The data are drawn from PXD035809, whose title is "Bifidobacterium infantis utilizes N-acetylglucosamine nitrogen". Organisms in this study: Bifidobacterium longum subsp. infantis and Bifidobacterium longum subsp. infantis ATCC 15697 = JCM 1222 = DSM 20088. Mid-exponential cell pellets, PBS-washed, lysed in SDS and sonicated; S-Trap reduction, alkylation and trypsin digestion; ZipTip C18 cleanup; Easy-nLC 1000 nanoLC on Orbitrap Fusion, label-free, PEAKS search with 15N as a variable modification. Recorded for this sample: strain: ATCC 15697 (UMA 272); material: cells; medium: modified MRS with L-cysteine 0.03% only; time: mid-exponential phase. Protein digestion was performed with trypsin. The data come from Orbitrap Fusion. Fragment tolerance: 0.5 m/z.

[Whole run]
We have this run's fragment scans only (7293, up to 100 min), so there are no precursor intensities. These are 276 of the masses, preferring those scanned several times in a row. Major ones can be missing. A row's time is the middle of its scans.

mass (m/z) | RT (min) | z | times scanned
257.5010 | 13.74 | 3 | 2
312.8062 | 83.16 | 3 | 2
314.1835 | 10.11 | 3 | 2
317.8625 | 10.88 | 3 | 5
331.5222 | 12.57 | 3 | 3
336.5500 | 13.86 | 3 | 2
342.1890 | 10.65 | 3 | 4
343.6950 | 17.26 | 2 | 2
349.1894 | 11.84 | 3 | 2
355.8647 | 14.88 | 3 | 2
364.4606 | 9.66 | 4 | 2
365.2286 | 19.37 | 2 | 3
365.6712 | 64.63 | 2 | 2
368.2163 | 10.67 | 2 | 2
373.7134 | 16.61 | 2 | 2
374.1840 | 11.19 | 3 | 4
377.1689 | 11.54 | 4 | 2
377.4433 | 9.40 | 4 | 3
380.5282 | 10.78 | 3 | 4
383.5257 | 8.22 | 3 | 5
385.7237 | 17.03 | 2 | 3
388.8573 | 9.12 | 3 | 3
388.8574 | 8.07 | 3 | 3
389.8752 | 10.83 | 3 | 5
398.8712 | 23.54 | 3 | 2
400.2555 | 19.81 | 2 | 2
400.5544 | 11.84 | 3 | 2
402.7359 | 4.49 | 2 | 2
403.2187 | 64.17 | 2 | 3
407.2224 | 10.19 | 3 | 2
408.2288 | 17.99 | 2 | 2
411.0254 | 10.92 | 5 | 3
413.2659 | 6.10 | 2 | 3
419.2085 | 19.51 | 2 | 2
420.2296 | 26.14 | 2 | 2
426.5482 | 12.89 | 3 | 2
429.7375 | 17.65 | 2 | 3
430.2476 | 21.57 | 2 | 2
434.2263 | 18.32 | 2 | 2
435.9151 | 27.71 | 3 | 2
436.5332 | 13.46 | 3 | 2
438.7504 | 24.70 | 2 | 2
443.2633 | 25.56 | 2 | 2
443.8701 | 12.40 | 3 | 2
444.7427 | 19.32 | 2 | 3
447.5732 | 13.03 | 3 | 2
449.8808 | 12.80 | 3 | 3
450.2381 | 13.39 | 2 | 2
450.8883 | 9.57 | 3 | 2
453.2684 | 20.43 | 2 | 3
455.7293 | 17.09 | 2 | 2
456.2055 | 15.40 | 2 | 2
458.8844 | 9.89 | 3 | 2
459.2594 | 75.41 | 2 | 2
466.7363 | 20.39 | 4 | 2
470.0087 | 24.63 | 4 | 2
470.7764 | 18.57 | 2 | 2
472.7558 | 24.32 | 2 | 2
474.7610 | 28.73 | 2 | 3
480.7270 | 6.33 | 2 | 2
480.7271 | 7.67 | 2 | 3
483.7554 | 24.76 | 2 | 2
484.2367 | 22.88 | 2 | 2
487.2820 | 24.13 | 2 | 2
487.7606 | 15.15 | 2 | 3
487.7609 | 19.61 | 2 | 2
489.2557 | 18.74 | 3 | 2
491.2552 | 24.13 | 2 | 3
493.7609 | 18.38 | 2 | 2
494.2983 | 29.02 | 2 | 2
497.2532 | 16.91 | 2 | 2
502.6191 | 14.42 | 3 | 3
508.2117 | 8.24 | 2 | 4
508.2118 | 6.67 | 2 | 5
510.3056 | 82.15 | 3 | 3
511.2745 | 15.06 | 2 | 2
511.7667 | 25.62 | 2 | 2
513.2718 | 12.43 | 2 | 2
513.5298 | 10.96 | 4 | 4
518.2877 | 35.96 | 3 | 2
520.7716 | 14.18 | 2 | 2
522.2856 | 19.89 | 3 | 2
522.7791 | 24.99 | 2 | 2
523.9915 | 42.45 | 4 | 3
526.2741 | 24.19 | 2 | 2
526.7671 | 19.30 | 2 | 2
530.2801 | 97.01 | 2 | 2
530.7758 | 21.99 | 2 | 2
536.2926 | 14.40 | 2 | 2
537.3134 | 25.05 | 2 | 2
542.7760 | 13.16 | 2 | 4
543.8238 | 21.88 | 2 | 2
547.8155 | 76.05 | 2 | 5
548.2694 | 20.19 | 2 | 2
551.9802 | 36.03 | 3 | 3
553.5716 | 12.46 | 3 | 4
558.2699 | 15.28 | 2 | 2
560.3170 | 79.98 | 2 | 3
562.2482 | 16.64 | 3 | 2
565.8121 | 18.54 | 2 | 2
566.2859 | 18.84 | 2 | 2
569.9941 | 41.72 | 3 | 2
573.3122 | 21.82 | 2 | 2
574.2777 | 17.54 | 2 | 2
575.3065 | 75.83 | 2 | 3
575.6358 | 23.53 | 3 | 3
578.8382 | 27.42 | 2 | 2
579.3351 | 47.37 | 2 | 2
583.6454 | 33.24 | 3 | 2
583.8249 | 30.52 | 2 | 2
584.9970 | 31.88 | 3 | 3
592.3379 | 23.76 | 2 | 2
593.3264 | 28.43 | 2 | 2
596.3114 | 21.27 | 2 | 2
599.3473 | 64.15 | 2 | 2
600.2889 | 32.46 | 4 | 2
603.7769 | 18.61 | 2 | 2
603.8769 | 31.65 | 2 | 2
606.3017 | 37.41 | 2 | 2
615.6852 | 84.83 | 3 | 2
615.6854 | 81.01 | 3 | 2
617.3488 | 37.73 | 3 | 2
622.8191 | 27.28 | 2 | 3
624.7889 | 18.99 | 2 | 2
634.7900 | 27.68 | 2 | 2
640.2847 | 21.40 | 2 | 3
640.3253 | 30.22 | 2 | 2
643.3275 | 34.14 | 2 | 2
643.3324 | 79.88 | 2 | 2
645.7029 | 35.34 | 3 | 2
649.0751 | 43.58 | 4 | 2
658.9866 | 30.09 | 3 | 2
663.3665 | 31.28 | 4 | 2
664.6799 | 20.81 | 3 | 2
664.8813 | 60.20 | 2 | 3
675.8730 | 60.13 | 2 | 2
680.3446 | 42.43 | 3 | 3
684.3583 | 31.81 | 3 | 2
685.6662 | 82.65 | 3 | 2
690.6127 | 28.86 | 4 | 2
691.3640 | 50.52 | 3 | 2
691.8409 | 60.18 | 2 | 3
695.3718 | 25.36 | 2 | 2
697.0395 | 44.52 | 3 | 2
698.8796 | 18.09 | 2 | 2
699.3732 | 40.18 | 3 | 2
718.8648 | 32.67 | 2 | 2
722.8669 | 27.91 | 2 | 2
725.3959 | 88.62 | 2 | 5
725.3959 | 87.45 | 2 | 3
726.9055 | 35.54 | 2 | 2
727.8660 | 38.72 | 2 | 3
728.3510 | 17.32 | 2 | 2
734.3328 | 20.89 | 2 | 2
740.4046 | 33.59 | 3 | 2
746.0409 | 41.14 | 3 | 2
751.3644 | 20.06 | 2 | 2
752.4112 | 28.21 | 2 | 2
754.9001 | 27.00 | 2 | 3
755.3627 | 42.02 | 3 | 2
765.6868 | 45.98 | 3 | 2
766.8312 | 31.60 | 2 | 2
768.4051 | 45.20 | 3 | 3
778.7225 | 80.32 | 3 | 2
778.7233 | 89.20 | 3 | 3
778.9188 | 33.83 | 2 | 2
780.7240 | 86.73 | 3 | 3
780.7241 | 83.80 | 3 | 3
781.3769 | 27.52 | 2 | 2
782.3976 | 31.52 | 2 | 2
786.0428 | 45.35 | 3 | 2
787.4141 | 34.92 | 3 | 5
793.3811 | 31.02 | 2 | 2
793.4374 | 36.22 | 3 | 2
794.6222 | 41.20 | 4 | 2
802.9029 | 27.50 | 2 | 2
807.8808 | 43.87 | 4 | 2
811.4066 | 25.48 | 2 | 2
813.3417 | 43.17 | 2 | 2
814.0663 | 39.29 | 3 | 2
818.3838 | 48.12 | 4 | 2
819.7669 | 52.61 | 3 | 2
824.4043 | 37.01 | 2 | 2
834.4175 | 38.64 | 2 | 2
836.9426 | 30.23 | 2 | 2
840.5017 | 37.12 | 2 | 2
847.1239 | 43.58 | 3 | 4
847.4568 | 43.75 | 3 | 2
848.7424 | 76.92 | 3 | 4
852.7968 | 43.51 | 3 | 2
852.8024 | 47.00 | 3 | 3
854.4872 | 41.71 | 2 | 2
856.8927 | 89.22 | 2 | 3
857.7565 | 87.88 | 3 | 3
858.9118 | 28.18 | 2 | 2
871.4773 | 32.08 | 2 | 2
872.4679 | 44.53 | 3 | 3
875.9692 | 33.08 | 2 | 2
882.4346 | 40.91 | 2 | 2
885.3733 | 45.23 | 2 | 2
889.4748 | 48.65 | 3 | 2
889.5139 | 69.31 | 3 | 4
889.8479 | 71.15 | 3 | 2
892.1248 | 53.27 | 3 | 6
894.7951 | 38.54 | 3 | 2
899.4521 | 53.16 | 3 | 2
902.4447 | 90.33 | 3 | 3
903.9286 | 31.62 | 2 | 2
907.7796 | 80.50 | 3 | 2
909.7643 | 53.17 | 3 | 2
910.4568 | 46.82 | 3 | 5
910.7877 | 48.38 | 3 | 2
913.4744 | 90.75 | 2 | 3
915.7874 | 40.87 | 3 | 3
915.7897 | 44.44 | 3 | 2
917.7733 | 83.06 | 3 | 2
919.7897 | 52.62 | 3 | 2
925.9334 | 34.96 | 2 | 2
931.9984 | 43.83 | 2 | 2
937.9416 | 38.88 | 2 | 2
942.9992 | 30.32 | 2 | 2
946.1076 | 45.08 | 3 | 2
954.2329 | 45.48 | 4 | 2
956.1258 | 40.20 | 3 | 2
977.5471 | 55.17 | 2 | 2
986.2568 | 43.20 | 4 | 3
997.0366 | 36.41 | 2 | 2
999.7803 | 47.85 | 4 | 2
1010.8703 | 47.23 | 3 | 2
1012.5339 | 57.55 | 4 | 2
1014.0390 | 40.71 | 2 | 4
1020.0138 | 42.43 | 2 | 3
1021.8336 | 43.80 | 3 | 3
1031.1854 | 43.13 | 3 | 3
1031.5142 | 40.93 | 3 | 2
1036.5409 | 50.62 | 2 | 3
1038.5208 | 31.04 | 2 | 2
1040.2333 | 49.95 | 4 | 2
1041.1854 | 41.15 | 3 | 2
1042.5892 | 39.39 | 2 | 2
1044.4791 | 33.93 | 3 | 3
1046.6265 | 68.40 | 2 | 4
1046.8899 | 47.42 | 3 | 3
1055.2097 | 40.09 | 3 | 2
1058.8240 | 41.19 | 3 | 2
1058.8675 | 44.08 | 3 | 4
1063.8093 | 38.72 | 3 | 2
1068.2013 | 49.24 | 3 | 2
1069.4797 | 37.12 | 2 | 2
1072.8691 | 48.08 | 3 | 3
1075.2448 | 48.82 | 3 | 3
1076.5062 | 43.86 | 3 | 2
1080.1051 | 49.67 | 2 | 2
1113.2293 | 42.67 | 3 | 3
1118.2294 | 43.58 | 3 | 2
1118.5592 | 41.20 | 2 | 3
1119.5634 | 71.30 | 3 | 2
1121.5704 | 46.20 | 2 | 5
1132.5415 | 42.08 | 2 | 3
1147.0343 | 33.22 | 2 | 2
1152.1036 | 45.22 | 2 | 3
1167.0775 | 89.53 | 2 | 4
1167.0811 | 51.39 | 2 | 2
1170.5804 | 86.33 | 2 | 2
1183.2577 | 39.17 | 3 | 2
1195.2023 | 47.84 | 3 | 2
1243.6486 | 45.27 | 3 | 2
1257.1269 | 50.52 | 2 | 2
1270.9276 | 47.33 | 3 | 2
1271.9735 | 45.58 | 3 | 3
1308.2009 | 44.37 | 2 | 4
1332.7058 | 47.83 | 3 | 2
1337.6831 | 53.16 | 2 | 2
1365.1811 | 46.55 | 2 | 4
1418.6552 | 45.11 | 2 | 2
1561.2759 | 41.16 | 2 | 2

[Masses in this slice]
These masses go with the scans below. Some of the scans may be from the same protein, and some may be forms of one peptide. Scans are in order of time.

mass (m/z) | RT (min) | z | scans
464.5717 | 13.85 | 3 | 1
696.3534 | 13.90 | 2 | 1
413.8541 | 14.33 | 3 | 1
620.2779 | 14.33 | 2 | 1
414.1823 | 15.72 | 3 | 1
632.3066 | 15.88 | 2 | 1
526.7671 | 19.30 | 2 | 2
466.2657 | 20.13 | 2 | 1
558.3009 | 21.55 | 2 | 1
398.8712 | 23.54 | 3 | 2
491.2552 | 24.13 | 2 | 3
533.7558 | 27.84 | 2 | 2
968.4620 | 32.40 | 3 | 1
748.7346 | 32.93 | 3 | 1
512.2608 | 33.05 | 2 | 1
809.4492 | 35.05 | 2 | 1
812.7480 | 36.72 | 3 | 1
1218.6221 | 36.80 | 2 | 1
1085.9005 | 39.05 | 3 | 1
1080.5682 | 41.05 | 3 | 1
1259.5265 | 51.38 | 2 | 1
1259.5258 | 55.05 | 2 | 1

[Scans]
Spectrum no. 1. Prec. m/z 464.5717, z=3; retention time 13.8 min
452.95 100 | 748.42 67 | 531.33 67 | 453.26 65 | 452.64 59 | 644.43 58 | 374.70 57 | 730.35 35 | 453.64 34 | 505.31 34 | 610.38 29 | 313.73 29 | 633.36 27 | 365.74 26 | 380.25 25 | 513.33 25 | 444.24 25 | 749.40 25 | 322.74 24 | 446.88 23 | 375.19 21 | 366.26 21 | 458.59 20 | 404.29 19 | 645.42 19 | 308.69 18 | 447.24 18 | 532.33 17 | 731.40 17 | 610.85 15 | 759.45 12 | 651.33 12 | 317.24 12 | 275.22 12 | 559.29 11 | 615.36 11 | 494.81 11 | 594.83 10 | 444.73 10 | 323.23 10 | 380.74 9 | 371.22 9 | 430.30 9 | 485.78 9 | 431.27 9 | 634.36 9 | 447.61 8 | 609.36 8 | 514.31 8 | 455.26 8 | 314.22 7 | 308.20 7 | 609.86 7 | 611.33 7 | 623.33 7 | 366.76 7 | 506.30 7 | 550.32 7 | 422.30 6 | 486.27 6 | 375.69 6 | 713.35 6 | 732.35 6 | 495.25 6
Fragment ions: 275.22 y3 +AGK, 404.29 y4 +E, 505.31 y5 +T, 633.36 y6 +Q, 317.24 y6^2, 748.42 y7 +D, 374.70 y7^2, 430.30 b4, 531.33 b5 +T, 644.43 b6 +I, 322.74 b6^2, 759.45 b7 +D, 380.25 b7^2, 444.24 b8^2 +Q, 494.81 b9^2 +T, 559.29 b10^2 +E, 594.83 b11^2 +A, 308.20 y6-H2O^2, 422.30 y8-H2O^2, 513.33 b5-H2O, 550.32 b10-H2O^2, 506.30 y5 M+1, 532.33 b5 M+1, 634.36 y6 M+1, 645.42 b6 M+1, 749.40 y7 M+1
Peptide call: KATETIDQTEAGK (prob. 99%)
Source protein: Extracellular solute-binding protein, family 5 (Blon_0834, B7GQ56)

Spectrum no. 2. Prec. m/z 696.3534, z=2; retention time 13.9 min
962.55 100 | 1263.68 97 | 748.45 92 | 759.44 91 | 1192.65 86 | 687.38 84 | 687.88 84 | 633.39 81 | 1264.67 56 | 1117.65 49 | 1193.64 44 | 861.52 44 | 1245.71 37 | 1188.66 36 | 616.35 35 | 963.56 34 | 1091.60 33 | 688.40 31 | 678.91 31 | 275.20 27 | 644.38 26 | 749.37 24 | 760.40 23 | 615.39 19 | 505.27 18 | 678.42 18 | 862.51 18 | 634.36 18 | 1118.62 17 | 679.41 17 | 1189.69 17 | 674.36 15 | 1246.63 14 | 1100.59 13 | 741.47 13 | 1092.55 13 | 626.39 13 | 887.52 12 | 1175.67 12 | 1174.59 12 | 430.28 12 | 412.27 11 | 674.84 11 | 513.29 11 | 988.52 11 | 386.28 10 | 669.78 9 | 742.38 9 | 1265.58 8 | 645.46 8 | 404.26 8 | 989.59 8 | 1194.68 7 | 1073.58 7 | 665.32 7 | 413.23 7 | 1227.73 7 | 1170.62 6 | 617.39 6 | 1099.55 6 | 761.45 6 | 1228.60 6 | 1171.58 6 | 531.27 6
The same neutral mass as scan 1, in a different charge state and at about the same time. Shared peaks include that scan's b5, b6, b7, y3, y4, y5, y6 and y7.
Fragment ions: 275.20 y3 +AGK, 404.26 y4 +E, 505.27 y5 +T, 633.39 y6 +Q, 748.45 y7 +D, 861.52 y8 +I, 962.55 y9 +T, 1091.60 y10 +E, 1192.65 y11 +T, 1263.68 y12 +A, 430.28 b4, 531.27 b5 +T, 644.38 b6 +I, 759.44 b7 +D, 887.52 b8 +Q, 988.52 b9 +T, 1117.65 b10 +E, 1188.66 b11 +A, 1245.71 b12 +G, 386.28 y4-H2O, 615.39 y6-H2O, 1073.58 y10-H2O, 1174.59 y11-H2O, 1175.67 y11-NH3, 412.27 b4-H2O, 513.29 b5-H2O, 626.39 b6-H2O, 741.47 b7-H2O, 1099.55 b10-H2O, 1100.59 b10-NH3, 1170.62 b11-H2O, 1227.73 b12-H2O, 687.38 parent-H2O^2, 634.36 y6 M+1, 645.46 b6 M+1, 749.37 y7 M+1, 760.40 b7 M+1, 862.51 y8 M+1, 963.56 y9 M+1, 989.59 b9 M+1, 1092.55 y10 M+1, 1118.62 b10 M+1, 1189.69 b11 M+1, 1193.64 y11 M+1, 1264.67 y12 M+1
Peptide call: KATETIDQTEAGK (prob. 99%)
Source protein: Extracellular solute-binding protein, family 5 (Blon_0834, B7GQ56)

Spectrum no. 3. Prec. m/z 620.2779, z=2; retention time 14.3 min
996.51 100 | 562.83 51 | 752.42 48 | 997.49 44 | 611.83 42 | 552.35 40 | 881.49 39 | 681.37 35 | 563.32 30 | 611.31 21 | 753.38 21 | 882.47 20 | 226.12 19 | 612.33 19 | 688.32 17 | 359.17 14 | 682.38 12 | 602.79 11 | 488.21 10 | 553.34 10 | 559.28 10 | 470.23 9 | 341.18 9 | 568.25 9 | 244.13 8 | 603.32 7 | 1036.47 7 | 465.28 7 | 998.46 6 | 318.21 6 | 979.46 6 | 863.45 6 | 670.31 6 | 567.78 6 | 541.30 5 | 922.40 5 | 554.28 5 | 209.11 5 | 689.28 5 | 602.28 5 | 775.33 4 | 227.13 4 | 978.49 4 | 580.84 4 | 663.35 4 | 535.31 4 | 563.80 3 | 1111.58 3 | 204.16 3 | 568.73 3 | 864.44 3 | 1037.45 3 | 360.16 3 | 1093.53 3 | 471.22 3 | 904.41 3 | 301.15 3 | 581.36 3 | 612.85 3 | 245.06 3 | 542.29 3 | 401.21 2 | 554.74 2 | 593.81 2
Fragment ions: 204.16 y2 +GK, 318.21 y3 +N, 465.28 y4 +F, 552.35 y5 +S, 681.37 y6 +E, 752.42 y7 +A, 881.49 y8 +E, 996.51 y9 +D, 562.83 y10^2 +K, 244.13 b2 +DK, 359.17 b3 +D, 488.21 b4 +E, 559.28 b5 +A, 688.32 b6 +E, 775.33 b7 +S, 922.40 b8 +F, 1036.47 b9 +N, 1093.53 b10 +G, 301.15 y3-NH3, 535.31 y5-NH3, 663.35 y6-H2O, 863.45 y8-H2O, 978.49 y9-H2O, 979.46 y9-NH3, 226.12 b2-H2O, 341.18 b3-H2O, 470.23 b4-H2O, 541.30 b5-H2O, 670.31 b6-H2O, 904.41 b8-H2O, 611.31 parent-H2O^2, 360.16 b3 M+1, 553.34 y5 M+1, 682.38 y6 M+1, 689.28 b6 M+1, 753.38 y7 M+1, 882.47 y8 M+1, 997.49 y9 M+1, 1037.45 b9 M+1
Peptide call: DKDEAESFNGK (prob. 99%)
Source protein: a variant or close relative of Ketol-acid reductoisomerase (NADP(+)) 2 (ilvC2, Q8G6V1)

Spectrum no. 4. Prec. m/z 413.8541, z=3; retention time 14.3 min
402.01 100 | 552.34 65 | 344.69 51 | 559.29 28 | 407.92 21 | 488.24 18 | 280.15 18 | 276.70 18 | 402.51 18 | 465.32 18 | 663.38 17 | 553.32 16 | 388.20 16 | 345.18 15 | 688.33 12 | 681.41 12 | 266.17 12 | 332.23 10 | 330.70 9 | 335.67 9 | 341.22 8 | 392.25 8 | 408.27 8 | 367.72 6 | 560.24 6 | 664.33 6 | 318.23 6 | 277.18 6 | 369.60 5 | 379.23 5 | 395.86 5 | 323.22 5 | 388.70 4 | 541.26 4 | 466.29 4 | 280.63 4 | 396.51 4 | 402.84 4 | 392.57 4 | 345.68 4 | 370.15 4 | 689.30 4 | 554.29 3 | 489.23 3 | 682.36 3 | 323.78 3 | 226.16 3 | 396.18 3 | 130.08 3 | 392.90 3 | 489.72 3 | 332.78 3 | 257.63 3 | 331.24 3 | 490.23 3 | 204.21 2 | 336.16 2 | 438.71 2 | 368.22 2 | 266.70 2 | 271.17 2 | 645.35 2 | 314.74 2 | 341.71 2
The same neutral mass as scan 3, at another charge and at about the same time. Recurring here: that scan's b4, b5, b6, y2, y3, y4, y5 and y6.
Fragment ions: 204.21 y2 +GK, 318.23 y3 +N, 465.32 y4 +F, 552.34 y5 +S, 276.70 y5^2, 681.41 y6 +E, 488.24 b4, 559.29 b5 +A, 280.15 b5^2, 688.33 b6 +E, 344.69 b6^2, 388.20 b7^2 +S, 663.38 y6-H2O, 332.23 y6-H2O^2, 226.16 b2-H2O, 335.67 b6-H2O^2, 331.24 a3, 341.22 y6^2 or b3-H2O, 407.92 parent-H2O^3, 466.29 y4 M+1, 489.23 b4 M+1, 553.32 y5 M+1, 560.24 b5 M+1, 682.36 y6 M+1, 689.30 b6 M+1
Peptide call: DKDEAESFNGK (prob. 99%)
Source protein: a variant or close relative of Ketol-acid reductoisomerase (NADP(+)) 2 (ilvC2, Q8G6V1)

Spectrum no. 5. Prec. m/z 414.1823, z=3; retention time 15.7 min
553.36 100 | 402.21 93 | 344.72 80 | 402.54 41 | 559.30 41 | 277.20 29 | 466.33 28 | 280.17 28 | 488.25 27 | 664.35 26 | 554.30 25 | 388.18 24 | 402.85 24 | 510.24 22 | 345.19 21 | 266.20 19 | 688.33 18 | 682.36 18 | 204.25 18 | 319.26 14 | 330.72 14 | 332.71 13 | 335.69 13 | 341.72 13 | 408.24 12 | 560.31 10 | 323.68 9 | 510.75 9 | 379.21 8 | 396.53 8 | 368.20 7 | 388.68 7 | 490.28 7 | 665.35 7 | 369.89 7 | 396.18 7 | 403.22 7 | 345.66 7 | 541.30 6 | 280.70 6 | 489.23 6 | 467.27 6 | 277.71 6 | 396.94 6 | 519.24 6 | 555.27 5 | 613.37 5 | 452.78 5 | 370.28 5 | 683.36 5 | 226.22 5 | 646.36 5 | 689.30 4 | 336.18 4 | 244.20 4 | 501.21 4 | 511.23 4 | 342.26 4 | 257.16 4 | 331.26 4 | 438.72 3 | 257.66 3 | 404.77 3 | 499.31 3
Compared with scan 3, this peptide measures about 0.98 Da heavier. Shared peaks include scan 3's b2, b4, b5, b6 and y2.
Fragment ions: 204.25 y2 +GK, 319.26 y3 +N[Deamidated], 466.33 y4 +F, 553.36 y5 +S, 277.20 y5^2, 682.36 y6 +E, 341.72 y6^2, 499.31 y9^2 +DEA, 244.20 b2 +DK, 488.25 b4 +DE, 559.30 b5 +A, 280.17 b5^2, 688.33 b6 +E, 344.72 b6^2, 388.18 b7^2 +S, 519.24 b9^2 +FN[Deamidated], 664.35 y6-H2O, 226.22 b2-H2O, 541.30 b5-H2O, 335.69 b6-H2O^2, 510.24 b9-H2O^2, 331.26 a3, 408.24 parent-H2O^3, 467.27 y4 M+1, 489.23 b4 M+1, 554.30 y5 M+1, 560.31 b5 M+1, 683.36 y6 M+1, 689.30 b6 M+1
Peptide call: DKDEAESFN[Deamidated]GK (prob. 99%)
Source protein: a variant or close relative of Ketol-acid reductoisomerase (NADP(+)) 2 (ilvC2, Q8G6V1)

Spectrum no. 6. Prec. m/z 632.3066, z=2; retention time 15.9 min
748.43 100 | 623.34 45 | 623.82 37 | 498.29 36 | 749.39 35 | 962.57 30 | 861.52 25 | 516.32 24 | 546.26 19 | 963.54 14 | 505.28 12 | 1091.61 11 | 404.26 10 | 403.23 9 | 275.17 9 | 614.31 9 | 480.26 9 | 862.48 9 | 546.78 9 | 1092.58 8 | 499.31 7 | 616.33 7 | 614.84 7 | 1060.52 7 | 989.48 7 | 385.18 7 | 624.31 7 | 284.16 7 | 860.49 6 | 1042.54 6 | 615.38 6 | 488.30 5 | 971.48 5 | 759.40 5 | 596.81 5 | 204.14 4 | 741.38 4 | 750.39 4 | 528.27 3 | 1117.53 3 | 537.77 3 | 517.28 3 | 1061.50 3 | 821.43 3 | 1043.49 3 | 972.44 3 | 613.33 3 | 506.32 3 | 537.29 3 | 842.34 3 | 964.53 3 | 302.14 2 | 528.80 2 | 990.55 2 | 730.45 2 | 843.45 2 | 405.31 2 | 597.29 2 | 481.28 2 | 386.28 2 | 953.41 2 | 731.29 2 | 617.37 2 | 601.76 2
Compared with scan 2, the neutral mass is about 128.09 Da lighter. Recurring here: scan 2's y3, y4, y5, y7, y8, y9 and y10. Moved by the same mass: that scan's b4 to 302.14 (b3 here), b5 to 403.23 (b4 here), b6 to 516.32 (b5 here), b8 to 759.40 (b7 here), b9 to 860.49 (b8 here).
Fragment ions: 204.14 y2 +GK, 275.17 y3 +A, 404.26 y4 +E, 505.28 y5 +T, 748.43 y7 +DQ, 861.52 y8 +I, 962.57 y9 +T, 1091.61 y10 +E, 546.26 y10^2, 596.81 y11^2 +T, 302.14 b3 +ATE, 403.23 b4 +T, 516.32 b5 +I, 759.40 b7 +DQ, 860.49 b8 +T, 989.48 b9 +E, 1060.52 b10 +A, 1117.53 b11 +G, 616.33 y6-NH3, 730.45 y7-H2O, 284.16 b3-H2O, 385.18 b4-H2O, 498.29 b5-H2O, 613.33 b6-H2O, 614.31 b6-NH3, 741.38 b7-H2O, 842.34 b8-H2O, 971.48 b9-H2O, 1042.54 b10-H2O, 623.34 parent-H2O^2, 405.31 y4 M+1, 506.32 y5 M+1, 517.28 b5 M+1, 617.37 y6-NH3 M+1, 749.39 y7 M+1, 862.48 y8 M+1, 963.54 y9 M+1, 990.55 b9 M+1, 1061.50 b10 M+1, 1092.58 y10 M+1
Peptide call: ATETIDQTEAGK (prob. 99%)
Source protein: Extracellular solute-binding protein, family 5 (Blon_0834, B7GQ56)

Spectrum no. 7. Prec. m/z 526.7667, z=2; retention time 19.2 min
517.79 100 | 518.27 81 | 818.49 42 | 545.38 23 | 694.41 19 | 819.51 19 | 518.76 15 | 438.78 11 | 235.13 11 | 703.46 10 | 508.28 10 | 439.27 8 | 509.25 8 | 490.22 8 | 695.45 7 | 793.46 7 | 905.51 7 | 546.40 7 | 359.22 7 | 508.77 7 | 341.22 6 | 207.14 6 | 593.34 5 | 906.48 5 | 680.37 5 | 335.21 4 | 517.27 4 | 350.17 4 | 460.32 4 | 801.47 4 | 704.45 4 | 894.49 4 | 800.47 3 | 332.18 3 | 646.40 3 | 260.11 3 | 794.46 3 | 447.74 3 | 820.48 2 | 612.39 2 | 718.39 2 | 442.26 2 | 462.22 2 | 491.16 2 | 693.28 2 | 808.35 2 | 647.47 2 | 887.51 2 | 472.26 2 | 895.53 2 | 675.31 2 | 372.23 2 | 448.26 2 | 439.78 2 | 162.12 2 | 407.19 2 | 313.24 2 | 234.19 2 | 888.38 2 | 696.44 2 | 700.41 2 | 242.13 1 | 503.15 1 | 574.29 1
Fragment ions: 234.19 y2 +SK, 335.21 y3 +T, 545.38 y5 +PI, 646.40 y6 +T, 703.46 y7 +G, 818.49 y8 +D, 905.51 y9 +S, 235.13 b2 +FS, 350.17 b3 +D, 508.28 b5 +GT, 718.39 b7 +PI, 906.48 b9 +TS, 800.47 y8-H2O, 332.18 b3-H2O, 490.22 b5-H2O, 700.41 b7-H2O, 207.14 a2, 517.79 parent-H2O^2, 491.16 b5-H2O M+1, 546.40 y5 M+1, 704.45 y7 M+1
Peptide call: FSDGTPITSK (prob. 99%)
Source protein: Extracellular solute-binding protein, family 5 (Blon_0834, B7GQ56)

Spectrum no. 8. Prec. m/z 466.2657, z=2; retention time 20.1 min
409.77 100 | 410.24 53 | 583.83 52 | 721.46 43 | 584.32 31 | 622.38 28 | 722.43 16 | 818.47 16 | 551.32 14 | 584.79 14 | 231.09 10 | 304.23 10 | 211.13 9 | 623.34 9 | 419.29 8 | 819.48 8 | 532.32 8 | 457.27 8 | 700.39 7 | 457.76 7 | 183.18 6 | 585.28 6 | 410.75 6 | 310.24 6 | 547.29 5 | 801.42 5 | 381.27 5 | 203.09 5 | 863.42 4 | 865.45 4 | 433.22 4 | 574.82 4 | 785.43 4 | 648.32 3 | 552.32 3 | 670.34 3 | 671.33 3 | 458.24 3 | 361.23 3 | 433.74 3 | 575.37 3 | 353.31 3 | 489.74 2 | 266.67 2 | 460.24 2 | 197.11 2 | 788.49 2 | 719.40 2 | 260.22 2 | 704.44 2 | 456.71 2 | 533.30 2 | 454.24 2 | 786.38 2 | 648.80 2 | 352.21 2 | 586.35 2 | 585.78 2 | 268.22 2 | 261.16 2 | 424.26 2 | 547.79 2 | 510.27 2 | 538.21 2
Fragment ions: 551.32 y5, 721.46 y7 +VA, 361.23 y7^2, 818.47 y8 +P, 409.77 y8^2, 211.13 b2 +LP, 381.27 b4 +VA, 785.43 b8, 704.44 y7-NH3, 801.42 y8-NH3, 183.18 a2, 353.31 a4, 622.38 y6 or b7, 552.32 y5 M+1, 722.43 y7 M+1, 786.38 b8 M+1, 819.48 y8 M+1
Peptide call: LPVASGPYK (prob. 99%)
Source protein: Extracellular solute-binding protein, family 5 (Blon_0834, B7GQ56)

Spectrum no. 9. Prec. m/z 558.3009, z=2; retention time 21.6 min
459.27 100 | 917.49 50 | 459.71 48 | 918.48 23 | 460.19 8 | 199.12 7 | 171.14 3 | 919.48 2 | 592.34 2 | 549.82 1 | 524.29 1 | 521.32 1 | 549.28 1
Fragment ions: 521.32 y5, 592.34 y6 +A, 917.49 y9 +PDL, 459.27 y9^2, 199.12 b2 +VV, 524.29 b5 +PDL, 171.14 a2, 918.48 y9 M+1
Peptide call: VVPDLATDTGK (prob. 90%)
Source protein: Extracellular solute-binding protein, family 5 (Blon_0834, B7GQ56)

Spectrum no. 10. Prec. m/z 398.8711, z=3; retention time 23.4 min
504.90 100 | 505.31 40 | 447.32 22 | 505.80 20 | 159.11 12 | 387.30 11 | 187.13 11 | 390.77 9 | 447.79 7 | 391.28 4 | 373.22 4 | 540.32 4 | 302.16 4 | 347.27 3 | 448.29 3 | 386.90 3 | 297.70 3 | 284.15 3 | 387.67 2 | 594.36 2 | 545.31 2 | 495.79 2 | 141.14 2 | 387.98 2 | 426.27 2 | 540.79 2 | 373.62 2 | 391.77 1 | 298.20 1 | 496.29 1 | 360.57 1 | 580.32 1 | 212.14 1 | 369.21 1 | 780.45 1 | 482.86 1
Fragment ions: 447.32 y4, 594.36 y5 +F, 297.70 y5^2, 347.27 y6^2 +V, 780.45 y7 +S, 390.77 y7^2, 504.90 y9^2 +DL, 540.32 y10^2 +A, 187.13 b2 +DA, 302.16 b3 +D, 495.79 y9-H2O^2, 284.15 b3-H2O, 159.11 a2, 387.30 a4
Peptide call: DADLSVFDGKK (prob. 99%)
Source protein: Ketol-acid reductoisomerase (NADP(+)) 2 (ilvC2, Q8G6V1)

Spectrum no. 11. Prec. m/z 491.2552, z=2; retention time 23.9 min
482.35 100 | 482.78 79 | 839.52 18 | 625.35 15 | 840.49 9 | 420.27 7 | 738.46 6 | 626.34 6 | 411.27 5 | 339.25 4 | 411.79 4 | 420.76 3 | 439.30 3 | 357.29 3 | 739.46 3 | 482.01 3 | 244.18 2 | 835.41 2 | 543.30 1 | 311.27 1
Fragment ions: 439.30 y3 +YEK, 625.35 y4 +W, 738.46 y5 +I, 839.52 y6 +T, 420.27 y6^2, 244.18 b3 +AAT, 357.29 b4 +I, 543.30 b5 +W, 835.41 b7 +YE, 411.27 y6-H2O^2, 339.25 b4-H2O, 482.35 parent-H2O^2, 626.34 y4 M+1, 739.46 y5 M+1, 840.49 y6 M+1
Peptide call: AATIWYEK (prob. 99%)
Source protein: Ketol-acid reductoisomerase (NADP(+)) 2 (ilvC2, Q8G6V1)

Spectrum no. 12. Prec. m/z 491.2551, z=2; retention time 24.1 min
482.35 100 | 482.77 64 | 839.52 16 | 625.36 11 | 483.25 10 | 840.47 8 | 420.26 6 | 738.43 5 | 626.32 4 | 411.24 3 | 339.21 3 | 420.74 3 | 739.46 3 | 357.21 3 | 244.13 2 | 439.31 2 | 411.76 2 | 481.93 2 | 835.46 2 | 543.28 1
Same precursor as scan 11 and at about the same time. Recurring here: that scan's b4, b5, b7, y3, y4, y5, y6 and y6^2.
Fragment ions: 439.31 y3 +YEK, 625.36 y4 +W, 738.43 y5 +I, 839.52 y6 +T, 420.26 y6^2, 244.13 b3 +AAT, 357.21 b4 +I, 543.28 b5 +W, 835.46 b7 +YE, 411.24 y6-H2O^2, 339.21 b4-H2O, 482.35 parent-H2O^2, 626.32 y4 M+1, 739.46 y5 M+1, 840.47 y6 M+1
Peptide call: AATIWYEK (prob. 99%)
Source protein: Ketol-acid reductoisomerase (NADP(+)) 2 (ilvC2, Q8G6V1)

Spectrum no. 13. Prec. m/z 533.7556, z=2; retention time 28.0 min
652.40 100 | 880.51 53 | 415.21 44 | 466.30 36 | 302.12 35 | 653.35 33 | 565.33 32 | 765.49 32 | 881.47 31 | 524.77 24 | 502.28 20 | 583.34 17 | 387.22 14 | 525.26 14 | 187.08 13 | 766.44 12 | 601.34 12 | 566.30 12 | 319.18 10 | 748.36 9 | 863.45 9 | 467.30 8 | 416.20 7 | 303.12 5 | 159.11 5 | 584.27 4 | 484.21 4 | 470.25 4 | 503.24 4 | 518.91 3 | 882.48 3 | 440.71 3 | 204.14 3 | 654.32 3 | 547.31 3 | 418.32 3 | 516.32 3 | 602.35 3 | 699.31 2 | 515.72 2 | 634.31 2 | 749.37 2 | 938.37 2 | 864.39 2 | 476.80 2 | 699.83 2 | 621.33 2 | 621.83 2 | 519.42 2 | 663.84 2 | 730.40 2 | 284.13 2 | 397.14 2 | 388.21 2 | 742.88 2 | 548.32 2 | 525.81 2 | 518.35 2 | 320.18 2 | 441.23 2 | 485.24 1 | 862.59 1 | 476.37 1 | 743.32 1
Relative to scan 10, this peptide measures about 128.09 Da lighter. The peaks in common include that scan's b2 and b3. Moved by the same mass, divided by the ion's charge: that scan's y4 to 319.18 (y3 here), y5 to 466.30 (y4 here), y7 to 652.40 (y6 here), y9^2 to 440.71 (y8^2 here).
Fragment ions: 204.14 y2 +GK, 319.18 y3 +D, 466.30 y4 +F, 565.33 y5 +V, 652.40 y6 +S, 765.49 y7 +L, 880.51 y8 +D, 440.71 y8^2, 187.08 b2 +DA, 302.12 b3 +D, 415.21 b4 +L, 502.28 b5 +S, 601.34 b6 +V, 748.36 b7 +F, 863.45 b8 +D, 547.31 y5-H2O, 634.31 y6-H2O, 484.21 b5-H2O, 583.34 b6-H2O, 159.11 a2, 387.22 a4, 524.77 parent-H2O^2, 416.20 b4 M+1, 467.30 y4 M+1, 485.24 b5-H2O M+1, 503.24 b5 M+1, 566.30 y5 M+1, 584.27 b6-H2O M+1, 602.35 b6 M+1, 653.35 y6 M+1, 749.37 b7 M+1, 766.44 y7 M+1, 864.39 b8 M+1, 881.47 y8 M+1
Peptide call: DADLSVFDGK (prob. 99%)
Source protein: Ketol-acid reductoisomerase (NADP(+)) 2 (ilvC2, Q8G6V1)

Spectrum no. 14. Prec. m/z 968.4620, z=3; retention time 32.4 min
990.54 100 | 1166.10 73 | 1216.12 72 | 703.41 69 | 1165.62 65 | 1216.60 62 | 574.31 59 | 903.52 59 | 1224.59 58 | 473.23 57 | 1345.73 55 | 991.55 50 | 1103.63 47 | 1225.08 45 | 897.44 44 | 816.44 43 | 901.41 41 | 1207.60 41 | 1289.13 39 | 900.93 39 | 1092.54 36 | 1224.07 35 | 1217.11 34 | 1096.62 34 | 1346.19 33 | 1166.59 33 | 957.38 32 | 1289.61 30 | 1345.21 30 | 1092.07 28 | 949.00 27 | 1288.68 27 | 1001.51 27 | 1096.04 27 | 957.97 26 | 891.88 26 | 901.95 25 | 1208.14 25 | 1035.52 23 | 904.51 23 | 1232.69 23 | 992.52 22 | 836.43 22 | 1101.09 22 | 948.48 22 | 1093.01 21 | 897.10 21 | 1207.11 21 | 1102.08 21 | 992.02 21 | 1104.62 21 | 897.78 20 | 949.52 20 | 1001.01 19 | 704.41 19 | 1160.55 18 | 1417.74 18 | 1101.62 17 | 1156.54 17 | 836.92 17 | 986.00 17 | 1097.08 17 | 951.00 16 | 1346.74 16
Fragment ions: 473.23 y4, 574.31 y5 +T, 703.41 y6 +E, 816.44 y7 +I, 903.52 y8 +S, 990.54 y9 +S, 1103.63 y10 +L, 1232.69 y11 +E, 1417.74 y13 +GQ, 986.00 y18^2, 1096.04 y20^2 +GY, 1224.07 y23^2 +GAQ, 1288.68 y24^2 +E, 1345.21 y25^2 +L, 897.44 y25^3, 836.43 b16^2, 900.93 b17^2 +E, 957.38 b18^2 +L, 1001.01 b19^2 +S, 1101.09 b21^2 +SI, 1165.62 b22^2 +E, 1216.12 b23^2 +T, 948.48 b18-H2O^2, 992.02 b19-H2O^2, 1035.52 b20-H2O^2, 1092.07 b21-H2O^2, 1207.11 b23-H2O^2, 704.41 y6 M+1, 904.51 y8 M+1, 991.55 y9 M+1, 1104.62 y10 M+1
Peptide call: TLLEGAQGYHGPFDGQELSSIETPNDK (prob. 99%)
Source protein: Extracellular solute-binding protein, family 5 (Blon_0834, B7GQ56)

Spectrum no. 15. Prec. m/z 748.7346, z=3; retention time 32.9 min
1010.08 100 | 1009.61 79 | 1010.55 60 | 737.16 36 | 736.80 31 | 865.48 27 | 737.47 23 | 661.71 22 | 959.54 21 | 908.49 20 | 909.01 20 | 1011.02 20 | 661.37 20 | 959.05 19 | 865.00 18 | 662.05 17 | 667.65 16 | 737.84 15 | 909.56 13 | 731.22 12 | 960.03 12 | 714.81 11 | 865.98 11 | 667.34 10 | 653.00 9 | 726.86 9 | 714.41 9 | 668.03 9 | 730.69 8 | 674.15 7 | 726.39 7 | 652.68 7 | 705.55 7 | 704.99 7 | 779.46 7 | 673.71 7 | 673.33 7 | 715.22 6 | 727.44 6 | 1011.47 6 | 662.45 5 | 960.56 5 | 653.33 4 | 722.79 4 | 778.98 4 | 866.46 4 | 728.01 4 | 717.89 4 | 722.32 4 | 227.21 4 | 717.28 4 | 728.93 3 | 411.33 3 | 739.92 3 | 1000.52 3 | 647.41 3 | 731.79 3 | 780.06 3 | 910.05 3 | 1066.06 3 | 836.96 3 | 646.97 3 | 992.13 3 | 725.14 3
Fragment ions: 726.39 y6, 714.81 y12^2, 778.98 y14^2 +GA, 865.00 y16^2 +GD, 908.49 y17^2 +S, 959.05 y18^2 +T, 1009.61 y19^2 +T, 1066.06 y20^2 +L, 227.21 b2 +LL, 668.03 b13^2
Peptide call: LLTTSGDGALEYLAINTQHVK (prob. 90%)
Source protein: Extracellular solute-binding protein, family 5 (Blon_0834, B7GQ56)

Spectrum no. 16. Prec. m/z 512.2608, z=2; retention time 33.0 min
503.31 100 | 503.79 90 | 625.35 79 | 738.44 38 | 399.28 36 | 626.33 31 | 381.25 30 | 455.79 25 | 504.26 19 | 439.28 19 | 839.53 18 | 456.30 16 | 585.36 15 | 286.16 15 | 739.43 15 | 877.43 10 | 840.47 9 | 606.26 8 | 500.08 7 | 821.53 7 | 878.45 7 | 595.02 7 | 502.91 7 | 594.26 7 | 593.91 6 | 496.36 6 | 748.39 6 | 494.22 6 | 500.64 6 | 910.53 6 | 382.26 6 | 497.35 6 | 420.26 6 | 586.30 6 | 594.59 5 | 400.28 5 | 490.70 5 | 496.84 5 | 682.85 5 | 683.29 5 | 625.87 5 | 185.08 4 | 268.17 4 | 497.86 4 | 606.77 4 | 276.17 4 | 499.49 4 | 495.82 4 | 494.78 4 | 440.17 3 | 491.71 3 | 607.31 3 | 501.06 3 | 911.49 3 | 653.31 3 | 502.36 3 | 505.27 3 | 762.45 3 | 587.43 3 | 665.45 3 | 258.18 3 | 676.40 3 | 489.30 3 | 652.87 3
Relative to scan 11, this peptide measures about 42.01 Da heavier. Recurring here: scan 11's y3, y4, y5 and y6. Moved by the same mass: scan 11's b3 to 286.16, b4 to 399.28, b5 to 585.36, b7 to 877.43.
Fragment ions: 276.17 y2 +EK, 439.28 y3 +Y, 625.35 y4 +W, 738.44 y5 +I, 839.53 y6 +T, 910.53 y7 +A, 455.79 y7^2, 185.08 b2 +[Acetyl]-AA, 286.16 b3 +T, 399.28 b4 +I, 585.36 b5 +W, 748.39 b6 +Y, 877.43 b7 +E, 821.53 y6-H2O, 268.17 b3-H2O, 381.25 b4-H2O, 503.31 parent-H2O^2, 382.26 b4-H2O M+1, 400.28 b4 M+1, 440.17 y3 M+1, 586.30 b5 M+1, 739.43 y5 M+1, 840.47 y6 M+1, 878.45 b7 M+1, 911.49 y7 M+1
Peptide call: [Acetyl]-AATIWYEK (prob. 99%)
Source protein: Ketol-acid reductoisomerase (NADP(+)) 2 (ilvC2, Q8G6V1)

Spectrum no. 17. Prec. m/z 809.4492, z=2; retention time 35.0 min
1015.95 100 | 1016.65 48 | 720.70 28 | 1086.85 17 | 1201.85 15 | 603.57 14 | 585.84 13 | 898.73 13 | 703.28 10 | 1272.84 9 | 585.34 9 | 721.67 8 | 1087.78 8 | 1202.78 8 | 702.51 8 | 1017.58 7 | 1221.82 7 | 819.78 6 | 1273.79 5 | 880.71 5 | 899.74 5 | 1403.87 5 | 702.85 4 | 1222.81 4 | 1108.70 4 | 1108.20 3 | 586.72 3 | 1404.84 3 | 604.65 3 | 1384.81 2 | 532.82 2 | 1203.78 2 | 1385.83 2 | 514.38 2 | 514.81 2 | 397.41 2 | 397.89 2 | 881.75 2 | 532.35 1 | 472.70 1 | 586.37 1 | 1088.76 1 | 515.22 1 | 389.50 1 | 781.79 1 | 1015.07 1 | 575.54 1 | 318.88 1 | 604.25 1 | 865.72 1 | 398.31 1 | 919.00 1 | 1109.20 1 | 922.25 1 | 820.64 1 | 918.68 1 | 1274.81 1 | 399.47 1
Fragment ions: 720.70 y6, 819.78 y7 +V, 1015.95 y9 +PV, 1086.85 y10 +A, 1201.85 y11 +D, 1272.84 y12 +A, 1403.87 y13 +M, 603.57 b6, 898.73 b9 +PVV, 1108.70 b11 +PL, 1221.82 b12 +I, 1384.81 b13 +Y, 585.34 b6-H2O, 880.71 b9-H2O, 702.51 y13^2 or y6-H2O, 721.67 y6 M+1, 820.64 y7 M+1, 881.75 b9-H2O M+1, 899.74 b9 M+1, 1087.78 y10 M+1, 1202.78 y11 M+1, 1222.81 b12 M+1, 1273.79 y12 M+1, 1404.84 y13 M+1
Peptide call: TIMADAPVVPLIYSK (prob. 99%)
Source protein: Extracellular solute-binding protein, family 5 (Blon_0834, B7GQ56)

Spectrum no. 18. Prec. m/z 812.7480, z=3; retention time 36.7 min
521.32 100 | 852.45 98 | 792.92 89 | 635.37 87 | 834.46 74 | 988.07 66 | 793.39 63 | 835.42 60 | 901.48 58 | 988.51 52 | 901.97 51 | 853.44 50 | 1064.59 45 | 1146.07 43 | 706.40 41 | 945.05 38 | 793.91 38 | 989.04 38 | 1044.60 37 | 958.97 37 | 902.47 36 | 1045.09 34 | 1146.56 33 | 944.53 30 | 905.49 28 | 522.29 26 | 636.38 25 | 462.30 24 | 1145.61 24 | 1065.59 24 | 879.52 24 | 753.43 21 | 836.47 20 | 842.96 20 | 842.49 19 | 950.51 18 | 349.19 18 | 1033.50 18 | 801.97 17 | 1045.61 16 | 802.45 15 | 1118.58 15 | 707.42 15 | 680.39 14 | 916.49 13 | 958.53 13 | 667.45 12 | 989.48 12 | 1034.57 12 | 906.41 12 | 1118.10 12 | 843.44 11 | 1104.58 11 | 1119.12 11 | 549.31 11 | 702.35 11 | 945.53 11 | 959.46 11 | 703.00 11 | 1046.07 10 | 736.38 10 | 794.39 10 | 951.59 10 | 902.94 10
Fragment ions: 521.32 y4, 635.37 y5 +N, 706.40 y6 +A, 834.46 y7 +Q, 905.49 y8 +A, 1033.50 y9 +Q, 1104.58 y10 +A, 792.92 y15^2, 842.49 y16^2 +V, 944.53 y18^2 +GF, 988.07 y19^2 +S, 1044.60 y20^2 +L, 1118.58 y21^2 +F, 349.19 b3 +NSF, 462.30 b4 +L, 549.31 b5 +S, 753.43 b7 +GF, 852.45 b8 +V, 702.35 b14^2, 801.97 b16^2 +QA, 901.48 b18^2 +QA, 958.97 b19^2 +N, 1145.61 b22^2 +PNY, 736.38 b7-NH3, 522.29 y4 M+1, 636.38 y5 M+1, 707.42 y6 M+1, 853.44 b8 M+1, 906.41 y8 M+1, 1034.57 y9 M+1
Peptide call: NSFLSGFVPAAQLAQAQANPNYK (prob. 99%)
Source protein: Extracellular solute-binding protein, family 5 (Blon_0834, B7GQ56)

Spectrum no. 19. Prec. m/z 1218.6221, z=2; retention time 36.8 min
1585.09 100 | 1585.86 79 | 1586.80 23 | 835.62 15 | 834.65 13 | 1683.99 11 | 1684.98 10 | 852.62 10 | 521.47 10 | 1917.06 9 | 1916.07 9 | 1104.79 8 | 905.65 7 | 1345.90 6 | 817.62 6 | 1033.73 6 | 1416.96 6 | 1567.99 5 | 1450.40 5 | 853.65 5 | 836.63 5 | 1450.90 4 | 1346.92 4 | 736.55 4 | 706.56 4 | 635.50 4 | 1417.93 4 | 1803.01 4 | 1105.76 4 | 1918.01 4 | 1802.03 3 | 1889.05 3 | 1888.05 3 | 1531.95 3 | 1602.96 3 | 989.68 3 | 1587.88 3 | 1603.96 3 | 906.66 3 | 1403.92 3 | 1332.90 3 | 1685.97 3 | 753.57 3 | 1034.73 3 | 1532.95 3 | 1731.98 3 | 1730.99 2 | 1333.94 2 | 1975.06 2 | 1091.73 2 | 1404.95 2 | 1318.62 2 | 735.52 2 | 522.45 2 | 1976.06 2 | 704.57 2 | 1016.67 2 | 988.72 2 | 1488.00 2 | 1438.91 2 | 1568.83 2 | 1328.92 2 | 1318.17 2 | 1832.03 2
The same neutral mass as scan 18, in a different charge state and at about the same time. The peaks in common include that scan's b7, b8, y4, y5, y6, y8, y9 and y10.
Fragment ions: 521.47 y4, 635.50 y5 +N, 706.56 y6 +A, 905.65 y8 +AQ, 1033.73 y9 +Q, 1104.79 y10 +A, 1345.90 y12 +QL, 1416.96 y13 +A, 1488.00 y14 +A, 1585.09 y15 +P, 1683.99 y16 +V, 1975.06 y19 +SGF, 753.57 b7, 852.62 b8 +V, 1091.73 b11 +PAA, 1332.90 b13 +QL, 1403.92 b14 +A, 1531.95 b15 +Q, 1602.96 b16 +A, 1730.99 b17 +Q, 1802.03 b18 +A, 1916.07 b19 +N, 817.62 y7-NH3, 1016.67 y9-NH3, 1328.92 y12-NH3, 1567.99 y15-NH3, 735.52 b7-H2O, 736.55 b7-NH3, 835.62 b8-NH3, 834.65 y7 or b8-H2O, 522.45 y4 M+1, 836.63 b8-NH3 M+1, 853.65 b8 M+1, 906.66 y8 M+1, 1034.73 y9 M+1, 1105.76 y10 M+1, 1333.94 b13 M+1, 1346.92 y12 M+1, 1404.95 b14 M+1, 1417.93 y13 M+1, 1532.95 b15 M+1, 1568.83 y15-NH3 M+1, 1603.96 b16 M+1, 1684.98 y16 M+1, 1731.98 b17 M+1, 1803.01 b18 M+1, 1917.06 b19 M+1, 1976.06 y19 M+1
Peptide call: NSFLSGFVPAAQLAQAQANPNYK (prob. 99%)
Source protein: Extracellular solute-binding protein, family 5 (Blon_0834, B7GQ56)

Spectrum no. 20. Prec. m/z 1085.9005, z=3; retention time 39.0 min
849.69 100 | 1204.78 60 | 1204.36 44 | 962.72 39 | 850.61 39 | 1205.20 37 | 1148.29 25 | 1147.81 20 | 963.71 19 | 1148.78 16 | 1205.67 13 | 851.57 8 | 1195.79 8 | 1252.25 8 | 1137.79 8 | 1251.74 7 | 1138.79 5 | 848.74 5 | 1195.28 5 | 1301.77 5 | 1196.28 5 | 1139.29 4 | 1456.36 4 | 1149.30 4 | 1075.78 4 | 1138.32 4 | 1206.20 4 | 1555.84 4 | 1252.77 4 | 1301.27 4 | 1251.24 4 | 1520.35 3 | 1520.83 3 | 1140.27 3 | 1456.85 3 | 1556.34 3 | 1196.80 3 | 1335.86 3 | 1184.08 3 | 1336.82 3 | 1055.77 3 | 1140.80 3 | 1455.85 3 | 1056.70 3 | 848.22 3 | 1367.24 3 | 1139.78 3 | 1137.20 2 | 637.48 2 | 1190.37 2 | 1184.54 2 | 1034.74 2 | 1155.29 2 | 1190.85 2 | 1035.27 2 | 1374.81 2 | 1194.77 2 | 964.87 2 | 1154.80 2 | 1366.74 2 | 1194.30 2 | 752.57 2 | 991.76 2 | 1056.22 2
Fragment ions: 637.48 y5, 752.57 y6 +D, 849.69 y7 +P, 962.72 y8 +L, 1075.78 y9 +L, 1335.86 y11 +M[Oxidation]I, 1034.74 b20^2, 1147.81 b22^2 +IL, 1204.36 b23^2 +L, 850.61 y7 M+1
Peptide call: EQGLEVKPVGEAVAEADVVM[Oxidation]ILLPDQYQAK (prob. 90%)
Source protein: a variant or close relative of Ketol-acid reductoisomerase (NADP(+)) 2 (ilvC2, Q8G6V1)

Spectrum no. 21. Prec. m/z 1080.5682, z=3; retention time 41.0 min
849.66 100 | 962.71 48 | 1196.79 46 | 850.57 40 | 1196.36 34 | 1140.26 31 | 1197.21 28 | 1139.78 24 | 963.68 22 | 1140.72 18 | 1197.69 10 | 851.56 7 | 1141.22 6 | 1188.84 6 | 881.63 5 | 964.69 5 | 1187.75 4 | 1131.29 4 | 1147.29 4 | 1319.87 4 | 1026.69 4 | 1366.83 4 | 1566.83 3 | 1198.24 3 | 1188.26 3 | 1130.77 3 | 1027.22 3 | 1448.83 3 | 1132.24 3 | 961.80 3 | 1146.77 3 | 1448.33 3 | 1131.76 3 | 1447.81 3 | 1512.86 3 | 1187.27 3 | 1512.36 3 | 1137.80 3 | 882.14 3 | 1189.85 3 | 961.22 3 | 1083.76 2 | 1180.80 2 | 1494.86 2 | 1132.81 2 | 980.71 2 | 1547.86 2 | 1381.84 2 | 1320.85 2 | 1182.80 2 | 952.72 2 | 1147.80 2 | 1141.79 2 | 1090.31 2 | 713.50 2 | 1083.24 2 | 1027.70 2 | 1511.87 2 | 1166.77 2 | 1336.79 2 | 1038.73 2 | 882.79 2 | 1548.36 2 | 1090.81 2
Relative to scan 20, the neutral mass is about 16.00 Da lighter. Shared peaks include that scan's y7 and y8. Shifted by that mass, divided by the ion's charge: that scan's b20^2 to 1026.69, b22^2 to 1139.78, b23^2 to 1196.36.
Fragment ions: 849.66 y7, 962.71 y8 +L, 1188.84 y10 +IL, 881.63 b8, 980.71 b9 +V, 1166.77 b11 +GE, 1336.79 b13 +AV, 961.22 b19^2, 1026.69 b20^2 +M, 1083.24 b21^2 +I, 1139.78 b22^2 +L, 1196.36 b23^2 +L, 1511.87 b28^2, 850.57 y7 M+1, 1189.85 y10 M+1
Peptide call: EQGLEVKPVGEAVAEADVVMILLPDQYQAK (prob. 90%)
Source protein: a variant or close relative of Ketol-acid reductoisomerase (NADP(+)) 2 (ilvC2, Q8G6V1)

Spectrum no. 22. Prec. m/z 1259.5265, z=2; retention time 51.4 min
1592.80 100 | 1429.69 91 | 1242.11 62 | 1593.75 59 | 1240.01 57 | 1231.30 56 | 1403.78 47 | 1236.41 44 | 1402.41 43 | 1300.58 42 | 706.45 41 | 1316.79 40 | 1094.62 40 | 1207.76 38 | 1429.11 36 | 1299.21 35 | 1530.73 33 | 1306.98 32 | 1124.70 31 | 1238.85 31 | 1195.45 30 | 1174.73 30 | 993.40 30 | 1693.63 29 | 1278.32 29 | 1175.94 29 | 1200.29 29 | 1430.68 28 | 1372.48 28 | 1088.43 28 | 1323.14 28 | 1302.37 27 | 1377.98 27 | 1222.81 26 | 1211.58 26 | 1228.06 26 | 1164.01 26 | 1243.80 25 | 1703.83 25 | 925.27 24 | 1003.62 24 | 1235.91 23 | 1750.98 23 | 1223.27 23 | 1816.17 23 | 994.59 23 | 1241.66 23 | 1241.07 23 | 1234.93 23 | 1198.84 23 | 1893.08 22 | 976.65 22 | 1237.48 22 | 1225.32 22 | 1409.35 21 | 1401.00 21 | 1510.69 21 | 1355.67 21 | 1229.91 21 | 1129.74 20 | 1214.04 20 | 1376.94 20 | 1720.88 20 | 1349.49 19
Fragment ions: 706.45 y6, 993.40 y9 +STV, 1094.62 y10 +T, 1429.69 y13 +GDY, 1592.80 y14 +Y, 1720.88 y15 +Q, 1893.08 y17 +TA, 925.27 b8, 1088.43 b9 +Y, 1355.67 y12-NH3, 1703.83 y15-NH3, 994.59 y9 M+1, 1430.68 y13 M+1, 1593.75 y14 M+1
Peptide call: WSC[+45.9877]SDTAQYGDYTSTVITDETK via the M+1 peak (prob. 90%)
Source protein: a variant or close relative of Ketol-acid reductoisomerase (NADP(+)) 2 (ilvC2, Q8G6V1)

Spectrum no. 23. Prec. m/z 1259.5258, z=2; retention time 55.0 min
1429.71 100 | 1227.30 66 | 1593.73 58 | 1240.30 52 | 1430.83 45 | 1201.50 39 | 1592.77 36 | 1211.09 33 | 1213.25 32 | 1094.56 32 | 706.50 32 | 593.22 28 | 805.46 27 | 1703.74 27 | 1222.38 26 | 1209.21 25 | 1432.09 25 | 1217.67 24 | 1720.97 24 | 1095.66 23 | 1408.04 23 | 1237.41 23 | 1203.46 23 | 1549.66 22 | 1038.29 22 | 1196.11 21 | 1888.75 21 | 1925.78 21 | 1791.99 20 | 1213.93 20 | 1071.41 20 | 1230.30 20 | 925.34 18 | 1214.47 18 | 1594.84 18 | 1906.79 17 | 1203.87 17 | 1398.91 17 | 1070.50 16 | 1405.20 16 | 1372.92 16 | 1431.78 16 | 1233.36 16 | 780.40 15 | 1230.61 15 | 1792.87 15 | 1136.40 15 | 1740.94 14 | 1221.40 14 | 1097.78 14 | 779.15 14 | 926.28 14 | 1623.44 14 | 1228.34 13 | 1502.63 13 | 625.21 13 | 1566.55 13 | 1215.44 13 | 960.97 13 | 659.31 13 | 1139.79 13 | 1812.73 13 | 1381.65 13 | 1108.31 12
Fragment ions: 593.22 y5, 706.50 y6 +I, 805.46 y7 +V, 1094.56 y10 +TST, 1429.71 y13 +GDY, 1592.77 y14 +Y, 1720.97 y15 +Q, 1791.99 y16 +A, 625.21 b5, 925.34 b8 +TAQ, 1070.50 b9-H2O, 1071.41 b9-NH3, 1906.79 b17-H2O, 926.28 b8 M+1, 1095.66 y10 M+1, 1430.83 y13 M+1, 1792.87 y16 M+1
Peptide call: WSC[+45.9877]SDTAQYGDYTSTVITDETK via the M+1 peak (prob. 90%)
Source protein: a variant or close relative of Ketol-acid reductoisomerase (NADP(+)) 2 (ilvC2, Q8G6V1)

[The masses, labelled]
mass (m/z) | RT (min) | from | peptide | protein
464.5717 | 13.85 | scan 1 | KATETIDQTEAGK | Extracellular solute-binding protein, family 5 (B7GQ56)
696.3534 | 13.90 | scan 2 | KATETIDQTEAGK | Extracellular solute-binding protein, family 5 (B7GQ56)
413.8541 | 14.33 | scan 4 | DKDEAESFNGK | a variant or close relative of ilvC2
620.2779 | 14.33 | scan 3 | DKDEAESFNGK | a variant or close relative of ilvC2
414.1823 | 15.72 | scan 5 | DKDEAESFN[Deamidated]GK | a variant or close relative of ilvC2
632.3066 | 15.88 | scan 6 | ATETIDQTEAGK | Extracellular solute-binding protein, family 5 (B7GQ56)
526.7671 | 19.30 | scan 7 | FSDGTPITSK | Extracellular solute-binding protein, family 5 (B7GQ56)
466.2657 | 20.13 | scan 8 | LPVASGPYK | Extracellular solute-binding protein, family 5 (B7GQ56)
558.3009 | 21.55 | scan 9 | VVPDLATDTGK | Extracellular solute-binding protein, family 5 (B7GQ56)
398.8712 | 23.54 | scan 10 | DADLSVFDGKK | ilvC2
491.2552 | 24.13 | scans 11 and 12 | AATIWYEK | ilvC2
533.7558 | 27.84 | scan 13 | DADLSVFDGK | ilvC2
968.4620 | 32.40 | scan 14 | TLLEGAQGYHGPFDGQELSSIETPNDK | Extracellular solute-binding protein, family 5 (B7GQ56)
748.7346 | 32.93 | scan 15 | LLTTSGDGALEYLAINTQHVK | Extracellular solute-binding protein, family 5 (B7GQ56)
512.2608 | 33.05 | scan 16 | [Acetyl]-AATIWYEK | ilvC2
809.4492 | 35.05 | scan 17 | TIMADAPVVPLIYSK | Extracellular solute-binding protein, family 5 (B7GQ56)
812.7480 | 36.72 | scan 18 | NSFLSGFVPAAQLAQAQANPNYK | Extracellular solute-binding protein, family 5 (B7GQ56)
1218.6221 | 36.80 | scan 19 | NSFLSGFVPAAQLAQAQANPNYK | Extracellular solute-binding protein, family 5 (B7GQ56)
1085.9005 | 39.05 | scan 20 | EQGLEVKPVGEAVAEADVVM[Oxidation]ILLPDQYQAK | a variant or close relative of ilvC2
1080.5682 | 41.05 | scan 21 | EQGLEVKPVGEAVAEADVVMILLPDQYQAK | a variant or close relative of ilvC2
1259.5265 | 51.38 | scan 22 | WSC[+45.9877]SDTAQYGDYTSTVITDETK via the M+1 peak | a variant or close relative of ilvC2
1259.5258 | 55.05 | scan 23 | WSC[+45.9877]SDTAQYGDYTSTVITDETK via the M+1 peak | a variant or close relative of ilvC2

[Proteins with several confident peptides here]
- Scans 1, 2, 6, 7, 8, 9, 14, 15, 17, 18 and 19: 9 peptides of Extracellular solute-binding protein, family 5 (Blon_0834, B7GQ56). These scans cover residues 89-99, 117-126, 149-175, 213-221, 278-300, 302-322, 489-501 and 509-523 of its 555 residues.
- Scans 3, 4, 5, 10, 11, 12, 13, 16, 20, 21, 22 and 23: 6 peptides of Ketol-acid reductoisomerase (NADP(+)) 2 (ilvC2, Q8G6V1) or of its close relatives.